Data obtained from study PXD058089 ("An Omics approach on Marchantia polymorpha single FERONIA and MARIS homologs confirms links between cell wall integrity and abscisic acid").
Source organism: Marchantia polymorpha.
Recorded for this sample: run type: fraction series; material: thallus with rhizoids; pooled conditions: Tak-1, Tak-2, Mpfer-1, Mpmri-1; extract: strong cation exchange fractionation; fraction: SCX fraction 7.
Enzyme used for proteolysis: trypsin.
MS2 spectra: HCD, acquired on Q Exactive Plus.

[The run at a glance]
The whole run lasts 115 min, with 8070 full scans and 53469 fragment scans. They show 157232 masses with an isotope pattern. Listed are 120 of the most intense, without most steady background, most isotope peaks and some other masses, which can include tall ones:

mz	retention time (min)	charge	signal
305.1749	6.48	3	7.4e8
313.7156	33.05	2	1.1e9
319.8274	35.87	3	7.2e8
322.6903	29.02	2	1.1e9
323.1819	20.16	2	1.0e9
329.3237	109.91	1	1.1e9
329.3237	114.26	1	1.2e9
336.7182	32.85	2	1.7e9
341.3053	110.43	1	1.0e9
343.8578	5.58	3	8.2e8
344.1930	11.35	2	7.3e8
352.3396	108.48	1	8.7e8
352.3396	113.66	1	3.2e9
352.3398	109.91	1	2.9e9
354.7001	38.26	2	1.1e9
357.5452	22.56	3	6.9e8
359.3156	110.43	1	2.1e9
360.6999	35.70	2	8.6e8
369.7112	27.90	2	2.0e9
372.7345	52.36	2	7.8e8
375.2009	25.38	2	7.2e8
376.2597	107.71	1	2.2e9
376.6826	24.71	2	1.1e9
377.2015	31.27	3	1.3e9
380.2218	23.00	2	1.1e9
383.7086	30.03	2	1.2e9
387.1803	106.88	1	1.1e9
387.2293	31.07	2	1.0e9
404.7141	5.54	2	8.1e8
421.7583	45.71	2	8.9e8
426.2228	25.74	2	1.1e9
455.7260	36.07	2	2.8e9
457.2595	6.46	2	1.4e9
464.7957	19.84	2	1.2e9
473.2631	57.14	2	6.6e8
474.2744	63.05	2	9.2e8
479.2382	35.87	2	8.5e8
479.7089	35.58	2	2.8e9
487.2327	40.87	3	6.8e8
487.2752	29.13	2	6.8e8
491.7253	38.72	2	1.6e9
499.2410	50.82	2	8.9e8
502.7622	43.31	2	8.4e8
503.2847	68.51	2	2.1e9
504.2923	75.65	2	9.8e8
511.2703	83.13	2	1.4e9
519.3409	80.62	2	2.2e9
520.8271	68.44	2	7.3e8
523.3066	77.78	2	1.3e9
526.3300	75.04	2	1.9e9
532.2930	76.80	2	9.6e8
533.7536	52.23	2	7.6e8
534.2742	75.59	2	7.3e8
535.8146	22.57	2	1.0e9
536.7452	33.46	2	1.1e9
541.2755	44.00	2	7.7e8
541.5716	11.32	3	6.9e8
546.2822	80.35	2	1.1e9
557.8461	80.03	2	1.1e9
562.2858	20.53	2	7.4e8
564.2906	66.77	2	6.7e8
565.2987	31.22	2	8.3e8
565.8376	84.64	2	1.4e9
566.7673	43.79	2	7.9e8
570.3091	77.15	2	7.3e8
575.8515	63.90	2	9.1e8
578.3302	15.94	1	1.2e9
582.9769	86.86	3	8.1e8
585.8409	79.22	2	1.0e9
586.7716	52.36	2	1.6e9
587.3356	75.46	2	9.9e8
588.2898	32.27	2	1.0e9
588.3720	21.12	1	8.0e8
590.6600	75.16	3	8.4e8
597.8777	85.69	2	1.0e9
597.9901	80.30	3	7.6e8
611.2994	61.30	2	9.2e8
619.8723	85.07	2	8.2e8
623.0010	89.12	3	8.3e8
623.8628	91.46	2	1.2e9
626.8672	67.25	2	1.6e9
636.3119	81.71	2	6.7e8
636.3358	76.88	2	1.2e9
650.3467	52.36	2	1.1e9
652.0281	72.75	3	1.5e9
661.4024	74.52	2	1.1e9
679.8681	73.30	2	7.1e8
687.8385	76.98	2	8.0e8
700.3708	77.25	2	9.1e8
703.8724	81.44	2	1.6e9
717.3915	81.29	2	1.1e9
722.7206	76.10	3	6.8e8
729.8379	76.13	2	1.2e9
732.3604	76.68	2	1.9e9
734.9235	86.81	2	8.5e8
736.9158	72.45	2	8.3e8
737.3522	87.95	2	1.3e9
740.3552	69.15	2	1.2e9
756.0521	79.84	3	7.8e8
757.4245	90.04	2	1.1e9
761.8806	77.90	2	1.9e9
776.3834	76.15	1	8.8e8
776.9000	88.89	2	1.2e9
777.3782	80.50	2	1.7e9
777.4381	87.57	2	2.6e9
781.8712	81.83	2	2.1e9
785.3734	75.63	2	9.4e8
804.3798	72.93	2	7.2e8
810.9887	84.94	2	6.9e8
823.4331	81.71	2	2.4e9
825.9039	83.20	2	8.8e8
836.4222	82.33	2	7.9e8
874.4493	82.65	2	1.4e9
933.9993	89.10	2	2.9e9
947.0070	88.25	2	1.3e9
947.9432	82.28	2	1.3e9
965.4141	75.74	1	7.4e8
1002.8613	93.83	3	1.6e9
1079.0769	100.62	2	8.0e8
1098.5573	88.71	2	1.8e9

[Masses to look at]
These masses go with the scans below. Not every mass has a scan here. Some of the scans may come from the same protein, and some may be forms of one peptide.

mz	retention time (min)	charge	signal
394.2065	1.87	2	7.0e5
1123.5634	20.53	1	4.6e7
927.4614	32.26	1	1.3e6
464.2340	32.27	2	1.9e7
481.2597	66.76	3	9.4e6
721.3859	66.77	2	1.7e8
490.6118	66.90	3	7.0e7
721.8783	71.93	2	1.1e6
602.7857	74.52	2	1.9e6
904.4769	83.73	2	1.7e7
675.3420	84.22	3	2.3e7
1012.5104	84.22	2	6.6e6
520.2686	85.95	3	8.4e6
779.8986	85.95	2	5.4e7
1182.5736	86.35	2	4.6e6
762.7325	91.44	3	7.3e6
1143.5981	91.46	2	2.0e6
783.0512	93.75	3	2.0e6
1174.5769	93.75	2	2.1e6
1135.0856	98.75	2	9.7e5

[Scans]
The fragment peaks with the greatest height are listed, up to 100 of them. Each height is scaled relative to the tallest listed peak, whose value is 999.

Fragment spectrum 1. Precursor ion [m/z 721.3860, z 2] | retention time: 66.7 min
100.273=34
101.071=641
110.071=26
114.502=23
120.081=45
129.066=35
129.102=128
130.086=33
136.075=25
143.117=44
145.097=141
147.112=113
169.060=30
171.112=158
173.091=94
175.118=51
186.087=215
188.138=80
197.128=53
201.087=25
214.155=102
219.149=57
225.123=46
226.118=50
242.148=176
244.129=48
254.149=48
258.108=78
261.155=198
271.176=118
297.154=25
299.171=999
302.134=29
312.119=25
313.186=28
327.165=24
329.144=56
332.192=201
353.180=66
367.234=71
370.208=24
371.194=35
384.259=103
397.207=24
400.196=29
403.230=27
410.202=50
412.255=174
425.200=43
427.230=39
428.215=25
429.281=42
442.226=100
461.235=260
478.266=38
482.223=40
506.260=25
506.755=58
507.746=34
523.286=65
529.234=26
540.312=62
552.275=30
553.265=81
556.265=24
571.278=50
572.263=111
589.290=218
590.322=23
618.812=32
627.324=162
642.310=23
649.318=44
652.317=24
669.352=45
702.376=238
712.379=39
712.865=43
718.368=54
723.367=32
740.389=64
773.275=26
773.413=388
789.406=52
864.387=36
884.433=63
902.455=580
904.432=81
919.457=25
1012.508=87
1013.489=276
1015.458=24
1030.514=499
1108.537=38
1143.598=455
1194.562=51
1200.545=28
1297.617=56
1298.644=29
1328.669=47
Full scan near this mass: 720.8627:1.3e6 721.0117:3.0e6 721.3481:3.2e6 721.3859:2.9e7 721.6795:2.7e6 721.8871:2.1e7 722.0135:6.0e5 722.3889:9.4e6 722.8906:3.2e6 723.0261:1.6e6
Fragment matches:
147.112  y(1) +K
261.155  y(2) +N
332.192  y(3) +A
461.235  y(4) +E
589.290  y(5) +Q
702.376  y(6) +L
773.413  y(7) +A
902.455  y(8) +E
1030.514  y(9) +Q
1143.598  y(10) +L
1328.669  y(12) +GQ
171.112  b(2) +LG
299.171  b(3) +Q
412.255  b(4) +L
540.312  b(5) +Q
669.352  b(6) +E
740.389  b(7) +A
129.102  y(1)-H2O
130.086  y(1)-NH3
244.129  y(2)-NH3
571.278  y(5)-H2O
572.263  y(5)-NH3
1012.508  y(9)-H2O
1013.489  y(9)-NH3
506.755  y(9)-H2O^2
627.324  y(11)-H2O^2
523.286  b(5)-NH3
723.367  b(7)-NH3
143.117  a(2)
271.176  a(3)
384.259  a(4)
712.379  prec-H2O^2
712.865  prec-NH3^2
186.087  int GQ
201.087  int EA
214.155  int QL-CO
242.148  int QL
258.108  int QE
313.186  int ALQ
329.144  int QEA
353.180  int LQE-H2O
370.208  int QLQ
371.194  int LQE
427.230  int GQLQ
442.226  int LQEA
101.071  Q immonium
Proposed sequence: LGQLQEALQEANK, probability 0.99
From: Metallo-beta-lactamase domain-containing protein (AXG93_3960s1260, A0A176VJW4)
Looks chimeric with: TAEYVHYPPAQDAESVVER, 3+, precursor 721.01. Ions: b(2) 173.091, y(1) 175.118, b(3) 302.134, y(3) 403.230, y(6) 718.368, y(7) 789.406, b(7) 864.387, y(8) 904.432

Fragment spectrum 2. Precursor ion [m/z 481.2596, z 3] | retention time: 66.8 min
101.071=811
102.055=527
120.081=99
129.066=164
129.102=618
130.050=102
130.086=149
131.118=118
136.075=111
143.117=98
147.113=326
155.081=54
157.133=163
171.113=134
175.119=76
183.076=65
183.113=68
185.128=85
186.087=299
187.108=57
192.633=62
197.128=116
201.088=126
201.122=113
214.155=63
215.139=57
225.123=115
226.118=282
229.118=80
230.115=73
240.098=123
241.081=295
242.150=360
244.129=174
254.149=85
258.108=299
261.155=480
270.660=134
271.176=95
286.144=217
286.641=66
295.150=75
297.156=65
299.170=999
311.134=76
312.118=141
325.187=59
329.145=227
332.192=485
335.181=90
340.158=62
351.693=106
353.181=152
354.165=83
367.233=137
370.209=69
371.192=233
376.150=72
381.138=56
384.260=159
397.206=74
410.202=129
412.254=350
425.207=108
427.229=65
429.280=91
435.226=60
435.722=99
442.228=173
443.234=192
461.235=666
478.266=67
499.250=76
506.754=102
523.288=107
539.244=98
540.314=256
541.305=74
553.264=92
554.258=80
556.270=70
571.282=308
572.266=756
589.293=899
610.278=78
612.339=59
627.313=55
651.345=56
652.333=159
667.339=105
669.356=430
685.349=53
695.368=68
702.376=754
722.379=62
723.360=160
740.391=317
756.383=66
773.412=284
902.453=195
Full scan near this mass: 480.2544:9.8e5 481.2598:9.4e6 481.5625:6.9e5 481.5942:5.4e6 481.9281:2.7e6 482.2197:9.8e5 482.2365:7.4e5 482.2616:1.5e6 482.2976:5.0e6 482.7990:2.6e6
The same neutral mass as scan 1, at another charge and at about the same time. Shared peaks include that scan's y(1), y(2), y(3), y(4), y(5), y(6), y(7) and y(8).
Fragment matches:
147.113  y(1) +K
261.155  y(2) +N
332.192  y(3) +A
461.235  y(4) +E
589.293  y(5) +Q
295.150  y(5)^2
702.376  y(6) +L
351.693  y(6)^2
773.412  y(7) +A
902.453  y(8) +E
171.113  b(2) +LG
299.170  b(3) +Q
412.254  b(4) +L
540.314  b(5) +Q
669.356  b(6) +E
740.391  b(7) +A
129.102  y(1)-H2O
130.086  y(1)-NH3
244.129  y(2)-NH3
571.282  y(5)-H2O
572.266  y(5)-NH3
286.144  y(5)-H2O^2
685.349  y(6)-NH3
756.383  y(7)-NH3
506.754  y(9)-H2O^2
523.288  b(5)-NH3
651.345  b(6)-H2O
652.333  b(6)-NH3
722.379  b(7)-H2O
723.360  b(7)-NH3
143.117  a(2)
271.176  a(3)
384.260  a(4)
157.133  int AL-CO
183.076  int EA-H2O
185.128  int AL
186.087  int GQ
201.088  int EA
214.155  int QL-CO
230.115  int QE-CO
240.098  int QE-H2O
242.150  int QL
258.108  int QE
311.134  int QEA-H2O
329.145  int QEA
353.181  int LQE-H2O
370.209  int QLQ
371.192  int LQE
427.229  int GQLQ
442.228  int LQEA
499.250  int QLQE
101.071  Q immonium
102.055  E immonium
Proposed sequence: LGQLQEALQEANK, probability 0.99
From: Metallo-beta-lactamase domain-containing protein (AXG93_3960s1260, A0A176VJW4)

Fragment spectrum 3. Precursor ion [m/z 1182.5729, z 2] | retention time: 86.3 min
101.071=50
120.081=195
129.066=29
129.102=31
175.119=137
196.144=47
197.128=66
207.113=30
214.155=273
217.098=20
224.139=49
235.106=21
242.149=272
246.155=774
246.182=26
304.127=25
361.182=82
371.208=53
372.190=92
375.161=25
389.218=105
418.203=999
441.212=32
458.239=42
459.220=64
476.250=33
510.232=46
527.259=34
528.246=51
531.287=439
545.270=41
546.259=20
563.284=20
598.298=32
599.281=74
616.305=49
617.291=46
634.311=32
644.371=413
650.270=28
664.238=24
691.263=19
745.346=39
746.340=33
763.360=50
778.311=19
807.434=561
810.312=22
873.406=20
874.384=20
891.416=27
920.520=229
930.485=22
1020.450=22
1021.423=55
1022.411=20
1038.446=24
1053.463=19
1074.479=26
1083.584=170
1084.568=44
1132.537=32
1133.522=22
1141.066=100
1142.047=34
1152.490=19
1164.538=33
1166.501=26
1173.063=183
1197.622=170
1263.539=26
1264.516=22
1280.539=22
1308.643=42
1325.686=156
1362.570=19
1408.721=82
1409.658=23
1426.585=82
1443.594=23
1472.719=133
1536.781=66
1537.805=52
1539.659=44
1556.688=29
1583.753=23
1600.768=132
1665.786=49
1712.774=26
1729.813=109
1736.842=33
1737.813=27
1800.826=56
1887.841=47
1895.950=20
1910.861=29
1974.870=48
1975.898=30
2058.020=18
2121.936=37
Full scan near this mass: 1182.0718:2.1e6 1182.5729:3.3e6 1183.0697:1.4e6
Fragment matches:
175.119  y(1) +R
246.155  y(2) +A
361.182  y(3) +D
418.203  y(4) +G
531.287  y(5) +I
644.371  y(6) +L
807.434  y(7) +Y
920.520  y(8) +I
1083.584  y(9) +Y
1197.622  y(10) +N
1325.686  y(11) +Q
1472.719  y(12) +M(ox)
1600.768  y(13) +Q
1729.813  y(14) +E
1800.826  y(15) +A
242.149  b(2) +QI
389.218  b(3) +F
476.250  b(4) +S
563.284  b(5) +S
634.311  b(6) +A
763.360  b(7) +E
891.416  b(8) +Q
1038.446  b(9) +M(ox)
1166.501  b(10) +Q
1280.539  b(11) +N
1443.594  b(12) +Y
1556.688  b(13) +I
1308.643  y(11)-NH3
1408.721  y(12)-CH4SO
1536.781  y(13)-CH4SO
1583.753  y(13)-NH3
1712.774  y(14)-NH3
224.139  b(2)-H2O
371.208  b(3)-H2O
372.190  b(3)-NH3
458.239  b(4)-H2O
459.220  b(4)-NH3
545.270  b(5)-H2O
546.259  b(5)-NH3
616.305  b(6)-H2O
617.291  b(6)-NH3
745.346  b(7)-H2O
746.340  b(7)-NH3
873.406  b(8)-H2O
874.384  b(8)-NH3
1020.450  b(9)-H2O
1021.423  b(9)-NH3
1263.539  b(11)-NH3
1426.585  b(12)-NH3
1539.659  b(13)-NH3
101.071  a(1)
214.155  a(2)
1173.063  prec-H2O^2
207.113  int FS-CO
217.098  int FS-H2O
235.106  int FS
120.081  F immonium
Proposed sequence: QIFSSAEQM(ox)QNYIYLIGDAR at M+1, probability 0.99
From: Metallo-beta-lactamase domain-containing protein (AXG93_3960s1260, A0A176VJW4)

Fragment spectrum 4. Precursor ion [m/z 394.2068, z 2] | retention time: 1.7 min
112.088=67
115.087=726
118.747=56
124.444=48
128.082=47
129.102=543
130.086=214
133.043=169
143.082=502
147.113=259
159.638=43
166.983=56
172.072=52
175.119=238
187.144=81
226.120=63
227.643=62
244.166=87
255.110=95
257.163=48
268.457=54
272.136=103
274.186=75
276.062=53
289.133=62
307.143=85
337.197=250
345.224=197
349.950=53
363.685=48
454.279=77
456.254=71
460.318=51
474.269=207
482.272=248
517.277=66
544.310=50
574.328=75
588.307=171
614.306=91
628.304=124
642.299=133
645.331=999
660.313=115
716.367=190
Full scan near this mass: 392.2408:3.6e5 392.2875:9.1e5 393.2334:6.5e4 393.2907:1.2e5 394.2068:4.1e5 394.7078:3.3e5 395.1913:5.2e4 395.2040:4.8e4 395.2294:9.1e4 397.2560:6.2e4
Fragment matches:
175.119  y(1) +R
274.186  y(2) +V
345.224  y(3) +A
474.269  y(4) +E
588.307  y(5) +N
645.331  y(6) +G
716.367  y(7) +A
143.082  b(2) +AA
257.163  y(2)-NH3
456.254  y(4)-H2O
628.304  y(6)-NH3
115.087  a(2)
172.072  int GN
112.088  R-NH3 immonium
Proposed sequence: AAGNEAVR, probability 0.99
From: Metallo-beta-lactamase domain-containing protein (AXG93_3960s1260, A0A176VJW4)

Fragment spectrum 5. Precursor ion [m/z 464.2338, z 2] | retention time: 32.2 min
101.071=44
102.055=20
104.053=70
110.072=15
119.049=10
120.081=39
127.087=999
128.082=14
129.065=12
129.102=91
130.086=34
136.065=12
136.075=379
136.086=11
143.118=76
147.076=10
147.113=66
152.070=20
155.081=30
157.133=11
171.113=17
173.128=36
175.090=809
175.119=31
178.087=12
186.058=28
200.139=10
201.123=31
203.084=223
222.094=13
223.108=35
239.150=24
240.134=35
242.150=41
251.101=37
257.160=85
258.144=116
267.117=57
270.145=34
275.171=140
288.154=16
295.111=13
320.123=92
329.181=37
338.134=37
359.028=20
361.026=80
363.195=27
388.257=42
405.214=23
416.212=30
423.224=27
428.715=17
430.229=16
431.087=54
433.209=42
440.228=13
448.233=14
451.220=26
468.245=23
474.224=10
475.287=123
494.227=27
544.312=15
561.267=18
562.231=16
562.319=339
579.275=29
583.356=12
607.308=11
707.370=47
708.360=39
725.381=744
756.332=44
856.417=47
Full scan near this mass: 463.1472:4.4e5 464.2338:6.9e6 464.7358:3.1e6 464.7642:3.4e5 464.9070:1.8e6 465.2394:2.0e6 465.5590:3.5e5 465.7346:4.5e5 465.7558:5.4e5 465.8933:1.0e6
Fragment matches:
147.113  y(1) +K
275.171  y(2) +Q
388.257  y(3) +L
475.287  y(4) +S
562.319  y(5) +S
725.381  y(6) +Y
363.195  y(6)^2
856.417  y(7) +M
428.715  y(7)^2
203.084  b(2) +AM
129.102  y(1)-H2O
130.086  y(1)-NH3
257.160  y(2)-H2O
258.144  y(2)-NH3
544.312  y(5)-H2O
707.370  y(6)-H2O
708.360  y(6)-NH3
175.090  a(2)
173.128  int SL-CO
201.123  int SL
223.108  int YS-CO
242.150  int LQ
251.101  int YS
267.117  int MY-CO
270.145  int SSL-H2O
288.154  int SSL
295.111  int MY
320.123  int YSS-H2O
329.181  int SLQ
338.134  int YSS
416.212  int SSLQ
451.220  int YSSL
101.071  Q immonium
104.053  M immonium
136.075  Y immonium
Proposed sequence: AMYSSLQK, probability 0.99
From: Metallo-beta-lactamase domain-containing protein (AXG93_3960s1260, A0A176VJW4)

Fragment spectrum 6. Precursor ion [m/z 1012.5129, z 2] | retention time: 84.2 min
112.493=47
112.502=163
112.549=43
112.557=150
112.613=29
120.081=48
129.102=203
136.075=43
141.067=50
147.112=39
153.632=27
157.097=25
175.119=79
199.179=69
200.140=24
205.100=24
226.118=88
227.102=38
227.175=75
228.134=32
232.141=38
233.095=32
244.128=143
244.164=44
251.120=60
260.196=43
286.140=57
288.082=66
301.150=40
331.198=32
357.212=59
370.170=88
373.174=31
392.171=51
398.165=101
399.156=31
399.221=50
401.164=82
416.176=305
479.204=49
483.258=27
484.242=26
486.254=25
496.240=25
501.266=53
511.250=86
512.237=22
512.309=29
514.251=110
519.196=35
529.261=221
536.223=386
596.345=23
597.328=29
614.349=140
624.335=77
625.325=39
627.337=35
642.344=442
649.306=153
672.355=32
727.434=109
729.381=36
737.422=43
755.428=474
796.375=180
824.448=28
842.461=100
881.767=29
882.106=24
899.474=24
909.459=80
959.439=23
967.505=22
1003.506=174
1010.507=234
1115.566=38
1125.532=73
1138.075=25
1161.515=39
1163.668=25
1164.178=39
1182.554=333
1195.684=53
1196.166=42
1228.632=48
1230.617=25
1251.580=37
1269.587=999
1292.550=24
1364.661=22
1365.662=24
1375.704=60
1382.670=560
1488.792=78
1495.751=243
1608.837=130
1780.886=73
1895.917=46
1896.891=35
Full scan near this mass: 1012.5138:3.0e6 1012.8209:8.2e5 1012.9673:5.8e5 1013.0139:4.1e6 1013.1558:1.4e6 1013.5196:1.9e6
Fragment matches:
175.119  y(1) +R
232.141  y(2) +G
392.171  y(3) +C(cam)
479.204  y(4) +S
536.223  y(5) +G
649.306  y(6) +I
796.375  y(7) +F
909.459  y(8) +L
1010.507  y(9) +T
1125.532  y(10) +D
1182.554  y(11) +G
1269.587  y(12) +S
1382.670  y(13) +I
1495.751  y(14) +L
1608.837  y(15) +L
1780.886  y(17) +GD
1895.917  y(18) +D
244.128  b(2) +KD
301.150  b(3) +G
416.176  b(4) +D
529.261  b(5) +L
642.344  b(6) +L
755.428  b(7) +I
842.461  b(8) +S
899.474  b(9) +G
1115.566  b(11) +DT
1228.632  b(12) +L
1375.704  b(13) +F
1488.792  b(14) +I
519.196  y(5)-NH3
1251.580  y(12)-H2O
1364.661  y(13)-H2O
226.118  b(2)-H2O
227.102  b(2)-NH3
398.165  b(4)-H2O
511.250  b(5)-H2O
512.237  b(5)-NH3
624.335  b(6)-H2O
737.422  b(7)-H2O
824.448  b(8)-H2O
501.266  a(5)
614.349  a(6)
727.434  a(7)
1003.506  prec-H2O^2
199.179  int LL-CO
227.175  int LL
286.140  int GDL
288.082  int DGD
373.174  int ISGD
399.221  int GDLL
401.164  int DGDL
120.081  F immonium
1365.662  y(13)-H2O isotope
Proposed sequence: KDGDLLISGDTLFIGSC(cam)GR, probability 0.99
From: Metallo-beta-lactamase domain-containing protein (AXG93_3960s1260, A0A176VJW4)

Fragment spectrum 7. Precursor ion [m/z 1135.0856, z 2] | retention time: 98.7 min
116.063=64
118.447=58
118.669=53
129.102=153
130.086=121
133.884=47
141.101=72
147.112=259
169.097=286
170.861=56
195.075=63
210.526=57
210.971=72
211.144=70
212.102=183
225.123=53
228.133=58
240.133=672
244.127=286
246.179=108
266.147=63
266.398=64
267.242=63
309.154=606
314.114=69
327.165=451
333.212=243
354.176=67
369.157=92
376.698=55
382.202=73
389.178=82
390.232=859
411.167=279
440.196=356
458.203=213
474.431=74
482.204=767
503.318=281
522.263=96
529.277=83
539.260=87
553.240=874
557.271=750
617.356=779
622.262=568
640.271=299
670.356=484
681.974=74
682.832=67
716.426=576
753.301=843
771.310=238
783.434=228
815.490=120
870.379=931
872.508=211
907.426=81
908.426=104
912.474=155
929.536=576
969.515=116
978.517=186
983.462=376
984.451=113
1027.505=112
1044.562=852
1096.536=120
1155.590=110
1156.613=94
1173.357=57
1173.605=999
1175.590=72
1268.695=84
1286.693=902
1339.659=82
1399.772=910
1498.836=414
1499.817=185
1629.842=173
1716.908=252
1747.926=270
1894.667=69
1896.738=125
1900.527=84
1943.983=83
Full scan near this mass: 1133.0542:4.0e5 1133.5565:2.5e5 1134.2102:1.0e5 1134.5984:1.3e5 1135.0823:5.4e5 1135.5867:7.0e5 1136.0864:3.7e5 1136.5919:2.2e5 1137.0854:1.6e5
Fragment matches:
147.112  y(1) +K
246.179  y(2) +V
333.212  y(3) +S
390.232  y(4) +G
503.318  y(5) +I
617.356  y(6) +N
716.426  y(7) +V
815.490  y(8) +V
872.508  y(9) +G
929.536  y(10) +G
1044.562  y(11) +D
1173.605  y(12) +E
1286.693  y(13) +L
1399.772  y(14) +L
1498.836  y(15) +V
1716.908  y(17) +SM
978.517  y(20)^2 +PAA
314.114  b(3) +C(pyrocam)AV
411.167  b(4) +P
482.204  b(5) +A
553.240  b(6) +A
640.271  b(7) +S
771.310  b(8) +M
870.379  b(9) +V
983.462  b(10) +L
1096.536  b(11) +L
129.102  y(1)-H2O
130.086  y(1)-NH3
1155.590  y(12)-H2O
969.515  y(20)-H2O^2
622.262  b(7)-H2O
753.301  b(8)-H2O
141.101  int PA-CO
169.097  int PA
228.133  int NI
240.133  int PAA
244.127  int GSV
327.165  int PAAS
458.203  int PAASM
557.271  int PAASMV
Proposed sequence: C(pyrocam)AVPAASMVLLEDGGVVNIGSVK, probability 0.70
From: Metallo-beta-lactamase domain-containing protein (AXG93_3960s1260, A0A176VJW4), if the peptide is right

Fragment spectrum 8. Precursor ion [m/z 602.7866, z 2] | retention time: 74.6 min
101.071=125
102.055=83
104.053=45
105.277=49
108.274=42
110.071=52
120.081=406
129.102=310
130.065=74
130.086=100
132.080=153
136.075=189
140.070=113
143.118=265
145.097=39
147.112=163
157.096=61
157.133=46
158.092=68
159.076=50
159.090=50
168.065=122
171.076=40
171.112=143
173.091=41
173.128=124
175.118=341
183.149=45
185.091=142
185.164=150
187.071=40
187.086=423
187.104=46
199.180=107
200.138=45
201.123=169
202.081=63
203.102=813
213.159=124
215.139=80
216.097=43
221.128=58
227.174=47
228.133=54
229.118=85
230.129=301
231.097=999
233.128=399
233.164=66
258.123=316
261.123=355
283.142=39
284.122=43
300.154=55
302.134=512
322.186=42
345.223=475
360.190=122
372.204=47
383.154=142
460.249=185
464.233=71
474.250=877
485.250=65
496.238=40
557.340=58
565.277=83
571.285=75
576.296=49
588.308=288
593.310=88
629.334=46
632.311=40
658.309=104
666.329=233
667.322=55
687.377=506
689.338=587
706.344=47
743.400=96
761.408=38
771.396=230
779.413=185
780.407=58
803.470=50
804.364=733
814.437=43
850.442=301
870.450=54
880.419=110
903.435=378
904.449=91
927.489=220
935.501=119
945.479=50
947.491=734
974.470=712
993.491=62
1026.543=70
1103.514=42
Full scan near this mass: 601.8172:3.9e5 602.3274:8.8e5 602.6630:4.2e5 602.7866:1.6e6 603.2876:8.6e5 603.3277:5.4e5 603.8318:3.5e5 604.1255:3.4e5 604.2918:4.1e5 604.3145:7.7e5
Fragment matches:
175.118  y(1) +R
322.186  y(2) +F
485.250  y(3) +Y
632.311  y(4) +F
689.338  y(5) +G
804.364  y(6) +D
903.435  y(7) +V
974.470  y(8) +A
1103.514  y(9) +E
231.097  b(2) +TE
302.134  b(3) +A
158.092  y(1)-NH3
284.122  b(3)-H2O
203.102  a(2)
300.154  int EAV
102.055  E immonium
120.081  F immonium
136.075  Y immonium
Proposed sequence: TEAVDGFYFR, probability 0.99
From: Metallo-beta-lactamase domain-containing protein (AXG93_3960s1260, A0A176VJW4)

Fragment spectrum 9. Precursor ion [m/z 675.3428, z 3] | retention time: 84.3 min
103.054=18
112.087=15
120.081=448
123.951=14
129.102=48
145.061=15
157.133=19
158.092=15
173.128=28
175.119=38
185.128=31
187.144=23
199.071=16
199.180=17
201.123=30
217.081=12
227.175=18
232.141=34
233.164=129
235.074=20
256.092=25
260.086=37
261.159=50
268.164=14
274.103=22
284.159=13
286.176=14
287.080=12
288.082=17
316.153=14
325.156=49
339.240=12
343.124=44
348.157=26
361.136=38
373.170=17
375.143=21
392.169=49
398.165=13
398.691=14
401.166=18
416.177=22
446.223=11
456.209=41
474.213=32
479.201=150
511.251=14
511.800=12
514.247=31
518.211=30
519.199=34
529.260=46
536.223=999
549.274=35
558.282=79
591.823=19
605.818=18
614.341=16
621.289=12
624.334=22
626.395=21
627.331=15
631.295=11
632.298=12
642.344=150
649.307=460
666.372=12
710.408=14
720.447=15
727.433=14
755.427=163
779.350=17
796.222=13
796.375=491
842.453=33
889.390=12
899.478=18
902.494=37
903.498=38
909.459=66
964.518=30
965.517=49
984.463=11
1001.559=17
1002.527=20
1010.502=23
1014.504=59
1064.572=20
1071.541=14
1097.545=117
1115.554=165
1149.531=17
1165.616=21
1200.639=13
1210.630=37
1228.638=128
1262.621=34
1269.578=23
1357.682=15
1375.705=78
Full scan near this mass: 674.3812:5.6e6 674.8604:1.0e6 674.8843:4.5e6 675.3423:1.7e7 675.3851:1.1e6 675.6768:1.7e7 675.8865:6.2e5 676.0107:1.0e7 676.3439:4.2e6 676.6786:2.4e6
Same neutral mass as scan 6, at another charge and at about the same time. Recurring here: that scan's y(3), y(4), y(5), y(6), y(7), y(8), y(9) and y(12).
Fragment matches:
175.119  y(1) +R
232.141  y(2) +G
392.169  y(3) +C(cam)
479.201  y(4) +S
536.223  y(5) +G
649.307  y(6) +I
325.156  y(6)^2
796.375  y(7) +F
398.691  y(7)^2
909.459  y(8) +L
1010.502  y(9) +T
1269.578  y(12) +SGD
416.177  b(4)
529.260  b(5) +L
642.344  b(6) +L
755.427  b(7) +I
842.453  b(8) +S
899.478  b(9) +G
1014.504  b(10) +D
1115.554  b(11) +T
558.282  b(11)^2
1228.638  b(12) +L
1375.705  b(13) +F
158.092  y(1)-NH3
375.143  y(3)-NH3
518.211  y(5)-H2O
519.199  y(5)-NH3
631.295  y(6)-H2O
316.153  y(6)-H2O^2
779.350  y(7)-NH3
446.223  y(8)-H2O^2
398.165  b(4)-H2O
511.251  b(5)-H2O
624.334  b(6)-H2O
1097.545  b(11)-H2O
549.274  b(11)-H2O^2
1210.630  b(12)-H2O
605.818  b(12)-H2O^2
1357.682  b(13)-H2O
727.433  a(7)
1200.639  a(12)
145.061  int SG
173.128  int IS-CO
199.071  int DT-H2O
199.180  int LL-CO
201.123  int IS
217.081  int DT
227.175  int LL
233.164  int LF-CO
256.092  int GDT-H2O
260.086  int SGD
261.159  int LF
274.103  int GDT
288.082  int DGD
361.136  int SGDT
373.170  int ISGD
401.166  int DGDL
112.087  R-NH3 immonium
120.081  F immonium
Proposed sequence: KDGDLLISGDTLFIGSC(cam)GR, probability 0.99
From: Metallo-beta-lactamase domain-containing protein (AXG93_3960s1260, A0A176VJW4)

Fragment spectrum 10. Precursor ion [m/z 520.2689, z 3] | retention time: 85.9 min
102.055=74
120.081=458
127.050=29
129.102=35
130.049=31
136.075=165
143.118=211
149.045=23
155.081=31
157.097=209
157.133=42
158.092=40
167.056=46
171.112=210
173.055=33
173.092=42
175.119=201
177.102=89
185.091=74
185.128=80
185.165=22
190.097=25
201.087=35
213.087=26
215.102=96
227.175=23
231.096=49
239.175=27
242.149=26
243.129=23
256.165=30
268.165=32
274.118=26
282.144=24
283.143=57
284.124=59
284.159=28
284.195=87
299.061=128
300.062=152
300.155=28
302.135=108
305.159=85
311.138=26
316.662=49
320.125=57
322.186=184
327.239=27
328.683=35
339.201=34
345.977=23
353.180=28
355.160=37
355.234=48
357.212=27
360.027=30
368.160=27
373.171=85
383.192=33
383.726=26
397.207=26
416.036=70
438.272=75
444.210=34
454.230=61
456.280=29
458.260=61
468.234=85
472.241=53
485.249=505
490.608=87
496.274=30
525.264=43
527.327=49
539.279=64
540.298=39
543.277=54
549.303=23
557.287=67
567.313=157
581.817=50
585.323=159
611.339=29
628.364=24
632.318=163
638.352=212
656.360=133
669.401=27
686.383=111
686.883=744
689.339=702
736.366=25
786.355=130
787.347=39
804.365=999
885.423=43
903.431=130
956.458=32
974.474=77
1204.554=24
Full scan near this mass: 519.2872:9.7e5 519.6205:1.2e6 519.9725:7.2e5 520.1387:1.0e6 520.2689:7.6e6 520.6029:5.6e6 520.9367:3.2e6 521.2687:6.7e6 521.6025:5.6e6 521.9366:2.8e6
Against scan 8, the neutral mass is about 354.23 Da heavier. Recurring here: scan 8's y(1), y(2), y(3), y(4), y(5), y(6), y(7) and y(8). Shifted by that mass: scan 8's b(2) to 585.323 (b(6) here), b(3) to 656.360 (b(7) here).
Fragment matches:
175.119  y(1) +R
322.186  y(2) +F
485.249  y(3) +Y
243.129  y(3)^2
632.318  y(4) +F
316.662  y(4)^2
689.339  y(5) +G
804.365  y(6) +D
903.431  y(7) +V
974.474  y(8) +A
1204.554  y(10) +TE
171.112  b(2) +VA
284.195  b(3) +L
355.234  b(4) +A
456.280  b(5) +T
585.323  b(6) +E
656.360  b(7) +A
158.092  y(1)-NH3
305.159  y(2)-NH3
786.355  y(6)-H2O
885.423  y(7)-H2O
956.458  y(8)-H2O
438.272  b(5)-H2O
567.313  b(6)-H2O
638.352  b(7)-H2O
143.118  a(2)
327.239  a(4)
628.364  a(7)
155.081  int AT-H2O
157.133  int AL-CO
173.055  int DG
173.092  int AT
185.128  int AL
201.087  int EA
213.087  int TE-H2O
215.102  int VD
231.096  int TE
256.165  int ALA
282.144  int EAV-H2O
283.143  int FY-CO
284.124  int ATE-H2O
300.155  int EAV
302.135  int ATE
311.138  int FY
320.125  int DGF
357.212  int ALAT
368.160  int GFY
373.171  int ATEA
102.055  E immonium
120.081  F immonium
136.075  Y immonium
Proposed sequence: VALATEAVDGFYFR, probability 0.99
From: Metallo-beta-lactamase domain-containing protein (AXG93_3960s1260, A0A176VJW4)

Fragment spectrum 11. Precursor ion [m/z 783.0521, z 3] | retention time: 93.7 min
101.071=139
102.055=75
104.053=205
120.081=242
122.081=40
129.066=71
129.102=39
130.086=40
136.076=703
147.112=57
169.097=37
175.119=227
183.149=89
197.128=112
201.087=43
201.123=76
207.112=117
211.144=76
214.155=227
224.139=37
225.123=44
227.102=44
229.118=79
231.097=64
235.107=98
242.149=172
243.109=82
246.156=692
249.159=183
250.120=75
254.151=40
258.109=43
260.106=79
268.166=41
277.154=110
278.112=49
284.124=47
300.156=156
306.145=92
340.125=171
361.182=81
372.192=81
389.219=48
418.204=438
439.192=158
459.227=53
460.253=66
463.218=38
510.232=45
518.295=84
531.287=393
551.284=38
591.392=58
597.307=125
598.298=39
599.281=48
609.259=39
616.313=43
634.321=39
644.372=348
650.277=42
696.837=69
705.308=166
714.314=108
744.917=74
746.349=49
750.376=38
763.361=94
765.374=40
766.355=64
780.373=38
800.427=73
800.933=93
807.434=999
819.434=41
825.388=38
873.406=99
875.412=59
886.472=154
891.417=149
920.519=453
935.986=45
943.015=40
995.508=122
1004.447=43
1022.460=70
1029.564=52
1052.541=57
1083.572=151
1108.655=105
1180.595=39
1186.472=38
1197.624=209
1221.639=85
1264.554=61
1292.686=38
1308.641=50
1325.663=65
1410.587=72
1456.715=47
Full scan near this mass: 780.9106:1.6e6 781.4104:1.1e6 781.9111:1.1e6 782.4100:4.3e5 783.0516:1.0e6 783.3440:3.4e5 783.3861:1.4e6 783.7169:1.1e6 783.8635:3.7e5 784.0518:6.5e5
Fragment matches:
175.119  y(1) +R
246.156  y(2) +A
361.182  y(3) +D
418.204  y(4) +G
531.287  y(5) +I
644.372  y(6) +L
807.434  y(7) +Y
920.519  y(8) +I
1083.572  y(9) +Y
1197.624  y(10) +N
1456.715  y(12) +MQ
242.149  b(2) +QI
389.219  b(3) +F
634.321  b(6) +SSA
763.361  b(7) +E
891.417  b(8) +Q
1022.460  b(9) +M
1264.554  b(11) +QN
1180.595  y(10)-NH3
224.139  b(2)-H2O
225.123  b(2)-NH3
372.192  b(3)-NH3
459.227  b(4)-NH3
616.313  b(6)-H2O
873.406  b(8)-H2O
1004.447  b(9)-H2O
1410.587  b(12)-NH3
101.071  a(1)
214.155  a(2)
201.087  int AE
207.112  int FS-CO
235.107  int FS
243.109  int QN
249.159  int YI-CO
250.120  int NY-CO
258.109  int EQ
260.106  int QM
277.154  int YI
278.112  int NY
102.055  E immonium
104.053  M immonium
120.081  F immonium
136.076  Y immonium
Proposed sequence: QIFSSAEQMQNYIYLIGDAR, probability 0.99
From: Metallo-beta-lactamase domain-containing protein (AXG93_3960s1260, A0A176VJW4)

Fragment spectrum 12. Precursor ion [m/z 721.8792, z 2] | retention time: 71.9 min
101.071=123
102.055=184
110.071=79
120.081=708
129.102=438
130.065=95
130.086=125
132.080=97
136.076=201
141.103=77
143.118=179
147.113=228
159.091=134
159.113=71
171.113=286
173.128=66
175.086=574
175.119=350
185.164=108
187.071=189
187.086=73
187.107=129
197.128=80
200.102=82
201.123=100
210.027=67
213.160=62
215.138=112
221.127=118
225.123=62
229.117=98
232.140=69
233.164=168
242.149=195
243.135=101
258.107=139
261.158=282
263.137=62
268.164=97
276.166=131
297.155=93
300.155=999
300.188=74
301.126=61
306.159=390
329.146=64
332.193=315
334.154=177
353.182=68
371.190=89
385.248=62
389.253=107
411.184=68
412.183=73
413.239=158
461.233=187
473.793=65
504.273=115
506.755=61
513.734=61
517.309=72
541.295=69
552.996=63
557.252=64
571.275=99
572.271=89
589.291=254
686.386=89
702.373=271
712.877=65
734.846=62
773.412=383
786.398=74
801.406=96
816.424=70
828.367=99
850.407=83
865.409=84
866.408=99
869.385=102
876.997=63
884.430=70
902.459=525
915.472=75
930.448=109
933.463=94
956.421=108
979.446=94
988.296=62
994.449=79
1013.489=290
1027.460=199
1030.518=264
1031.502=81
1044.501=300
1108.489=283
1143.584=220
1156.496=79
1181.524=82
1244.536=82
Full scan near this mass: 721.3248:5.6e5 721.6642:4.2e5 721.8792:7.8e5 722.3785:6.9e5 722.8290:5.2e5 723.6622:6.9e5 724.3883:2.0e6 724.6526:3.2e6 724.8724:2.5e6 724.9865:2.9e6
Against scan 1, this peptide measures about 0.99 Da heavier. The peaks in common include scan 1's y(3), y(4), y(5), y(6), y(7), y(8), y(9) and y(10). Moved by the same mass: that scan's b(3) to 300.155, b(4) to 413.239, b(5) to 541.295.
Fragment matches:
147.113  y(1) +K
261.158  y(2) +N
332.193  y(3) +A
461.233  y(4) +E
589.291  y(5) +Q
702.373  y(6) +L
773.412  y(7) +A
902.459  y(8) +E
1030.518  y(9) +Q
1143.584  y(10) +L
171.113  b(2) +LG
300.155  b(3) +Q(deam)
413.239  b(4) +L
541.295  b(5) +Q
129.102  y(1)-H2O
130.086  y(1)-NH3
571.275  y(5)-H2O
572.271  y(5)-NH3
884.430  y(8)-H2O
1013.489  y(9)-NH3
506.755  y(9)-H2O^2
143.118  a(2)
712.877  prec-H2O^2
329.146  int QEA
371.190  int Q(deam)LQ
101.071  Q immonium
102.055  E immonium
Proposed sequence: LGQ(deam)LQEALQEANK, probability 0.99
From: Metallo-beta-lactamase domain-containing protein (AXG93_3960s1260, A0A176VJW4)

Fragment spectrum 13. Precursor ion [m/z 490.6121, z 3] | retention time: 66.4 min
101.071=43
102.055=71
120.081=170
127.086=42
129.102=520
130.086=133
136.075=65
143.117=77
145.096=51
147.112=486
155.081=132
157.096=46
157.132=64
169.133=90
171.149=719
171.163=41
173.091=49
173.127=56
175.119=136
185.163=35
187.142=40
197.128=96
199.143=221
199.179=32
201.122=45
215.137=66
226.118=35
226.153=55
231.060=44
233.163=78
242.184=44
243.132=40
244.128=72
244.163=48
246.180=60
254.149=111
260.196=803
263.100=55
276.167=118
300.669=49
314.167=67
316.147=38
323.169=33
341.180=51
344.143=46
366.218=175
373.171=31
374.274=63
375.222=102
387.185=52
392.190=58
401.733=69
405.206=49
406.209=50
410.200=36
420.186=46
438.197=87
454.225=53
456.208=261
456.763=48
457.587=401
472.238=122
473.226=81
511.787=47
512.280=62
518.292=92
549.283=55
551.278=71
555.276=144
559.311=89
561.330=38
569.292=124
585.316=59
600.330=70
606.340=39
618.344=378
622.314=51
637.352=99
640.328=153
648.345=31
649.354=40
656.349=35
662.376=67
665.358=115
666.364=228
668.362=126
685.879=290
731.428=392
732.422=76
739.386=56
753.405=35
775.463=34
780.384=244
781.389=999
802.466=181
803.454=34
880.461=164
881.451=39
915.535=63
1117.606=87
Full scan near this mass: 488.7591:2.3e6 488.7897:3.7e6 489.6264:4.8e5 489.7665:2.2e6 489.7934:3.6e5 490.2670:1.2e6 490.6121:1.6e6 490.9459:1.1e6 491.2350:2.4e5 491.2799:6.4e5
Fragment matches:
147.112  y(1) +K
246.180  y(2) +V
374.274  y(3) +K
618.344  y(5) +ED
731.428  y(6) +L
366.218  y(6)^2
802.466  y(7) +A
401.733  y(7)^2
1117.606  y(10) +SDL
559.311  y(10)^2
637.352  y(12)^2 +GV
685.879  y(13)^2 +P
457.587  y(13)^3
197.128  b(2) +VP
254.149  b(3) +G
555.276  b(6) +VSD
668.362  b(7) +L
129.102  y(1)-H2O
130.086  y(1)-NH3
600.330  y(5)-H2O
300.669  y(5)-H2O^2
169.133  a(2)
226.153  a(3)
226.118  int GVS-H2O
244.128  int GVS
316.147  int SDL
341.180  int PGVS
373.171  int EDK
387.185  int SDLA
456.208  int PGVSD
472.238  int EDKV
569.292  int PGVSDL
102.055  E immonium
Proposed sequence: VPGVSDLALEDKVK, probability 0.99
From: Metallo-beta-lactamase domain-containing protein (AXG93_3960s1260, A0A176VJW4)
Looks chimeric with: VVDFLETR, 2+, precursor 489.77. Ions: y(1) 175.119, b(2) 199.143, y(2) 276.167, y(3) 405.206, y(4) 518.292, y(5) 665.358, y(6) 780.384

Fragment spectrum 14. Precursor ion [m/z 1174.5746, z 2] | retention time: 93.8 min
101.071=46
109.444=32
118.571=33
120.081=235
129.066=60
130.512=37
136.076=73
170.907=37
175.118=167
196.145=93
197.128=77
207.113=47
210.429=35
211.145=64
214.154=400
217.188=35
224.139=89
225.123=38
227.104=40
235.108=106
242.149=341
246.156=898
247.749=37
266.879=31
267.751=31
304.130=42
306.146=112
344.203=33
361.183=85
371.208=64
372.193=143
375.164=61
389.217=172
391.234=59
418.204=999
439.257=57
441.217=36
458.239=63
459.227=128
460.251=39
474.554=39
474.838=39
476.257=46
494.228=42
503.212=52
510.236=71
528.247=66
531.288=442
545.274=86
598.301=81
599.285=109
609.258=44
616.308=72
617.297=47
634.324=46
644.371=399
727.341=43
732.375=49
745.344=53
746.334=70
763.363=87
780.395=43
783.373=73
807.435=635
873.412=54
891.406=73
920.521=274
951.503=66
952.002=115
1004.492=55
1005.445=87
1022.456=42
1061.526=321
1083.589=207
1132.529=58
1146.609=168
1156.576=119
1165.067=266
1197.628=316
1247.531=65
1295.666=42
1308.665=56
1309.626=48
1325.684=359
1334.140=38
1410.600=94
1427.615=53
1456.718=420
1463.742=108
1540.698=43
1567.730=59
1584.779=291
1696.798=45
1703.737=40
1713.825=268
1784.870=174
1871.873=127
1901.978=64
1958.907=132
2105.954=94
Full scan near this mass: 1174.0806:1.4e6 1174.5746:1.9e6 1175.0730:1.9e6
Fragment matches:
175.118  y(1) +R
246.156  y(2) +A
361.183  y(3) +D
418.204  y(4) +G
531.288  y(5) +I
644.371  y(6) +L
807.435  y(7) +Y
920.521  y(8) +I
1083.589  y(9) +Y
1197.628  y(10) +N
1325.684  y(11) +Q
1456.718  y(12) +M
1584.779  y(13) +Q
1713.825  y(14) +E
1784.870  y(15) +A
1871.873  y(16) +S
1958.907  y(17) +S
242.149  b(2) +QI
389.217  b(3) +F
476.257  b(4) +S
634.324  b(6) +SA
763.363  b(7) +E
891.406  b(8) +Q
1022.456  b(9) +M
1427.615  b(12) +QNY
1540.698  b(13) +I
1308.665  y(11)-NH3
1567.730  y(13)-NH3
1696.798  y(14)-NH3
224.139  b(2)-H2O
225.123  b(2)-NH3
371.208  b(3)-H2O
372.193  b(3)-NH3
458.239  b(4)-H2O
459.227  b(4)-NH3
545.274  b(5)-H2O
616.308  b(6)-H2O
617.297  b(6)-NH3
745.344  b(7)-H2O
746.334  b(7)-NH3
873.412  b(8)-H2O
1005.445  b(9)-NH3
1247.531  b(11)-NH3
1410.600  b(12)-NH3
101.071  a(1)
214.154  a(2)
1165.067  prec-H2O^2
207.113  int FS-CO
235.108  int FS
120.081  F immonium
136.076  Y immonium
Proposed sequence: QIFSSAEQMQNYIYLIGDAR at M+1, probability 0.99
From: Metallo-beta-lactamase domain-containing protein (AXG93_3960s1260, A0A176VJW4)

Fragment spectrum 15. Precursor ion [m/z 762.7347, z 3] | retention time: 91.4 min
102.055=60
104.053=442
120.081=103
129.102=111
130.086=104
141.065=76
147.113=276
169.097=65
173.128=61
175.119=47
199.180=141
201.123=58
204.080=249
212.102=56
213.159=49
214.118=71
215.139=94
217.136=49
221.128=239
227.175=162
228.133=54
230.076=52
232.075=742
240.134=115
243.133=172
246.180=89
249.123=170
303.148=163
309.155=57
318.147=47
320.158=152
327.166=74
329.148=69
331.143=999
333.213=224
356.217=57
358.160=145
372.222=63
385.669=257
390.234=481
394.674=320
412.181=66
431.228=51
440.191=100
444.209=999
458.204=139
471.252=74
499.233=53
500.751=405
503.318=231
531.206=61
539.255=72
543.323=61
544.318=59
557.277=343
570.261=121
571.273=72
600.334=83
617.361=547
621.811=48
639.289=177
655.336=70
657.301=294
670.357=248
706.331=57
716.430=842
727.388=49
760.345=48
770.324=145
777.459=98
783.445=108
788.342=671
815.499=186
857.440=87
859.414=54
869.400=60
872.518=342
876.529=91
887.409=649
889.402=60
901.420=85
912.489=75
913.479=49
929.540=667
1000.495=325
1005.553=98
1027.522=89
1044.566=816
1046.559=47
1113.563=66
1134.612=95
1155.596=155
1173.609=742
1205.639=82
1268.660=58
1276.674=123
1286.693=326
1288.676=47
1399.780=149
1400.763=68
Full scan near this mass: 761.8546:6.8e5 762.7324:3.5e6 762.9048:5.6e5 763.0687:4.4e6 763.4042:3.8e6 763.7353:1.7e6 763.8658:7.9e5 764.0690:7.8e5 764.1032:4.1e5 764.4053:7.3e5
Fragment matches:
147.113  y(1) +K
246.180  y(2) +V
333.213  y(3) +S
390.234  y(4) +G
503.318  y(5) +I
617.361  y(6) +N
716.430  y(7) +V
815.499  y(8) +V
872.518  y(9) +G
929.540  y(10) +G
1044.566  y(11) +D
1173.609  y(12) +E
1286.693  y(13) +L
1399.780  y(14) +L
232.075  b(2) +C(cam)A
331.143  b(3) +V
499.233  b(5) +PA
657.301  b(7) +AS
788.342  b(8) +M
887.409  b(9) +V
1000.495  b(10) +L
129.102  y(1)-H2O
130.086  y(1)-NH3
372.222  y(4)-H2O
600.334  y(6)-NH3
1155.596  y(12)-H2O
639.289  b(7)-H2O
770.324  b(8)-H2O
869.400  b(9)-H2O
204.080  a(2)
303.148  a(3)
760.345  a(8)
859.414  a(9)
169.097  int PA
199.180  int LL-CO
213.159  int VL
214.118  int VN
215.139  int LE-CO
227.175  int LL
228.133  int NI
230.076  int DGG
240.134  int PAA
243.133  int LE
318.147  int SMV
327.166  int PAAS
356.217  int LLE
358.160  int LED
458.204  int PAASM
557.277  int PAASMV
102.055  E immonium
104.053  M immonium
Proposed sequence: C(cam)AVPAASMVLLEDGGVVNIGSVK, probability 0.99
From: Metallo-beta-lactamase domain-containing protein (AXG93_3960s1260, A0A176VJW4)

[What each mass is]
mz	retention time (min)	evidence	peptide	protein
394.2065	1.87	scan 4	AAGNEAVR	Metallo-beta-lactamase domain-containing protein (A0A176VJW4)
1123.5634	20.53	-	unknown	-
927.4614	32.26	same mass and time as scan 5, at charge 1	AMYSSLQK	Metallo-beta-lactamase domain-containing protein (A0A176VJW4)
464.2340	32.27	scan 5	AMYSSLQK	Metallo-beta-lactamase domain-containing protein (A0A176VJW4)
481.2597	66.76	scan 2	LGQLQEALQEANK	Metallo-beta-lactamase domain-containing protein (A0A176VJW4)
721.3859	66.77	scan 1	LGQLQEALQEANK	Metallo-beta-lactamase domain-containing protein (A0A176VJW4)
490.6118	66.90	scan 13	VPGVSDLALEDKVK	Metallo-beta-lactamase domain-containing protein (A0A176VJW4)
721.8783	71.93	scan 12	LGQ(deam)LQEALQEANK	Metallo-beta-lactamase domain-containing protein (A0A176VJW4)
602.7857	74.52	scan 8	TEAVDGFYFR	Metallo-beta-lactamase domain-containing protein (A0A176VJW4)
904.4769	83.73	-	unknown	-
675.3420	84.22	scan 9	KDGDLLISGDTLFIGSC(cam)GR	Metallo-beta-lactamase domain-containing protein (A0A176VJW4)
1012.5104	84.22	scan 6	KDGDLLISGDTLFIGSC(cam)GR	Metallo-beta-lactamase domain-containing protein (A0A176VJW4)
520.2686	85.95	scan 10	VALATEAVDGFYFR	Metallo-beta-lactamase domain-containing protein (A0A176VJW4)
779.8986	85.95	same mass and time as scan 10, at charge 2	VALATEAVDGFYFR	Metallo-beta-lactamase domain-containing protein (A0A176VJW4)
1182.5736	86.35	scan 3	QIFSSAEQM(ox)QNYIYLIGDAR at M+1	Metallo-beta-lactamase domain-containing protein (A0A176VJW4)
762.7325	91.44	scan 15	C(cam)AVPAASMVLLEDGGVVNIGSVK	Metallo-beta-lactamase domain-containing protein (A0A176VJW4)
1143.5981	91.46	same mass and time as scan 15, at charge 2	C(cam)AVPAASMVLLEDGGVVNIGSVK	Metallo-beta-lactamase domain-containing protein (A0A176VJW4)
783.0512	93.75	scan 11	QIFSSAEQMQNYIYLIGDAR	Metallo-beta-lactamase domain-containing protein (A0A176VJW4)
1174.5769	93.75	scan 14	QIFSSAEQMQNYIYLIGDAR at M+1	Metallo-beta-lactamase domain-containing protein (A0A176VJW4)
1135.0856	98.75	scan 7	C(pyrocam)AVPAASMVLLEDGGVVNIGSVK (uncertain)	Metallo-beta-lactamase domain-containing protein (A0A176VJW4), if the peptide is right

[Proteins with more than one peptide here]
- Scans 1, 2, 3, 4, 5, 6, 8, 9, 10, 11, 12, 13, 14 and 15: 9 peptides of Metallo-beta-lactamase domain-containing protein (AXG93_3960s1260, A0A176VJW4). These scans cover residues 6-13, 54-66, 115-128, 147-166, 221-234, 249-271, 292-310 and 320-327 of its 375 residues. Scan 7 may belong here too.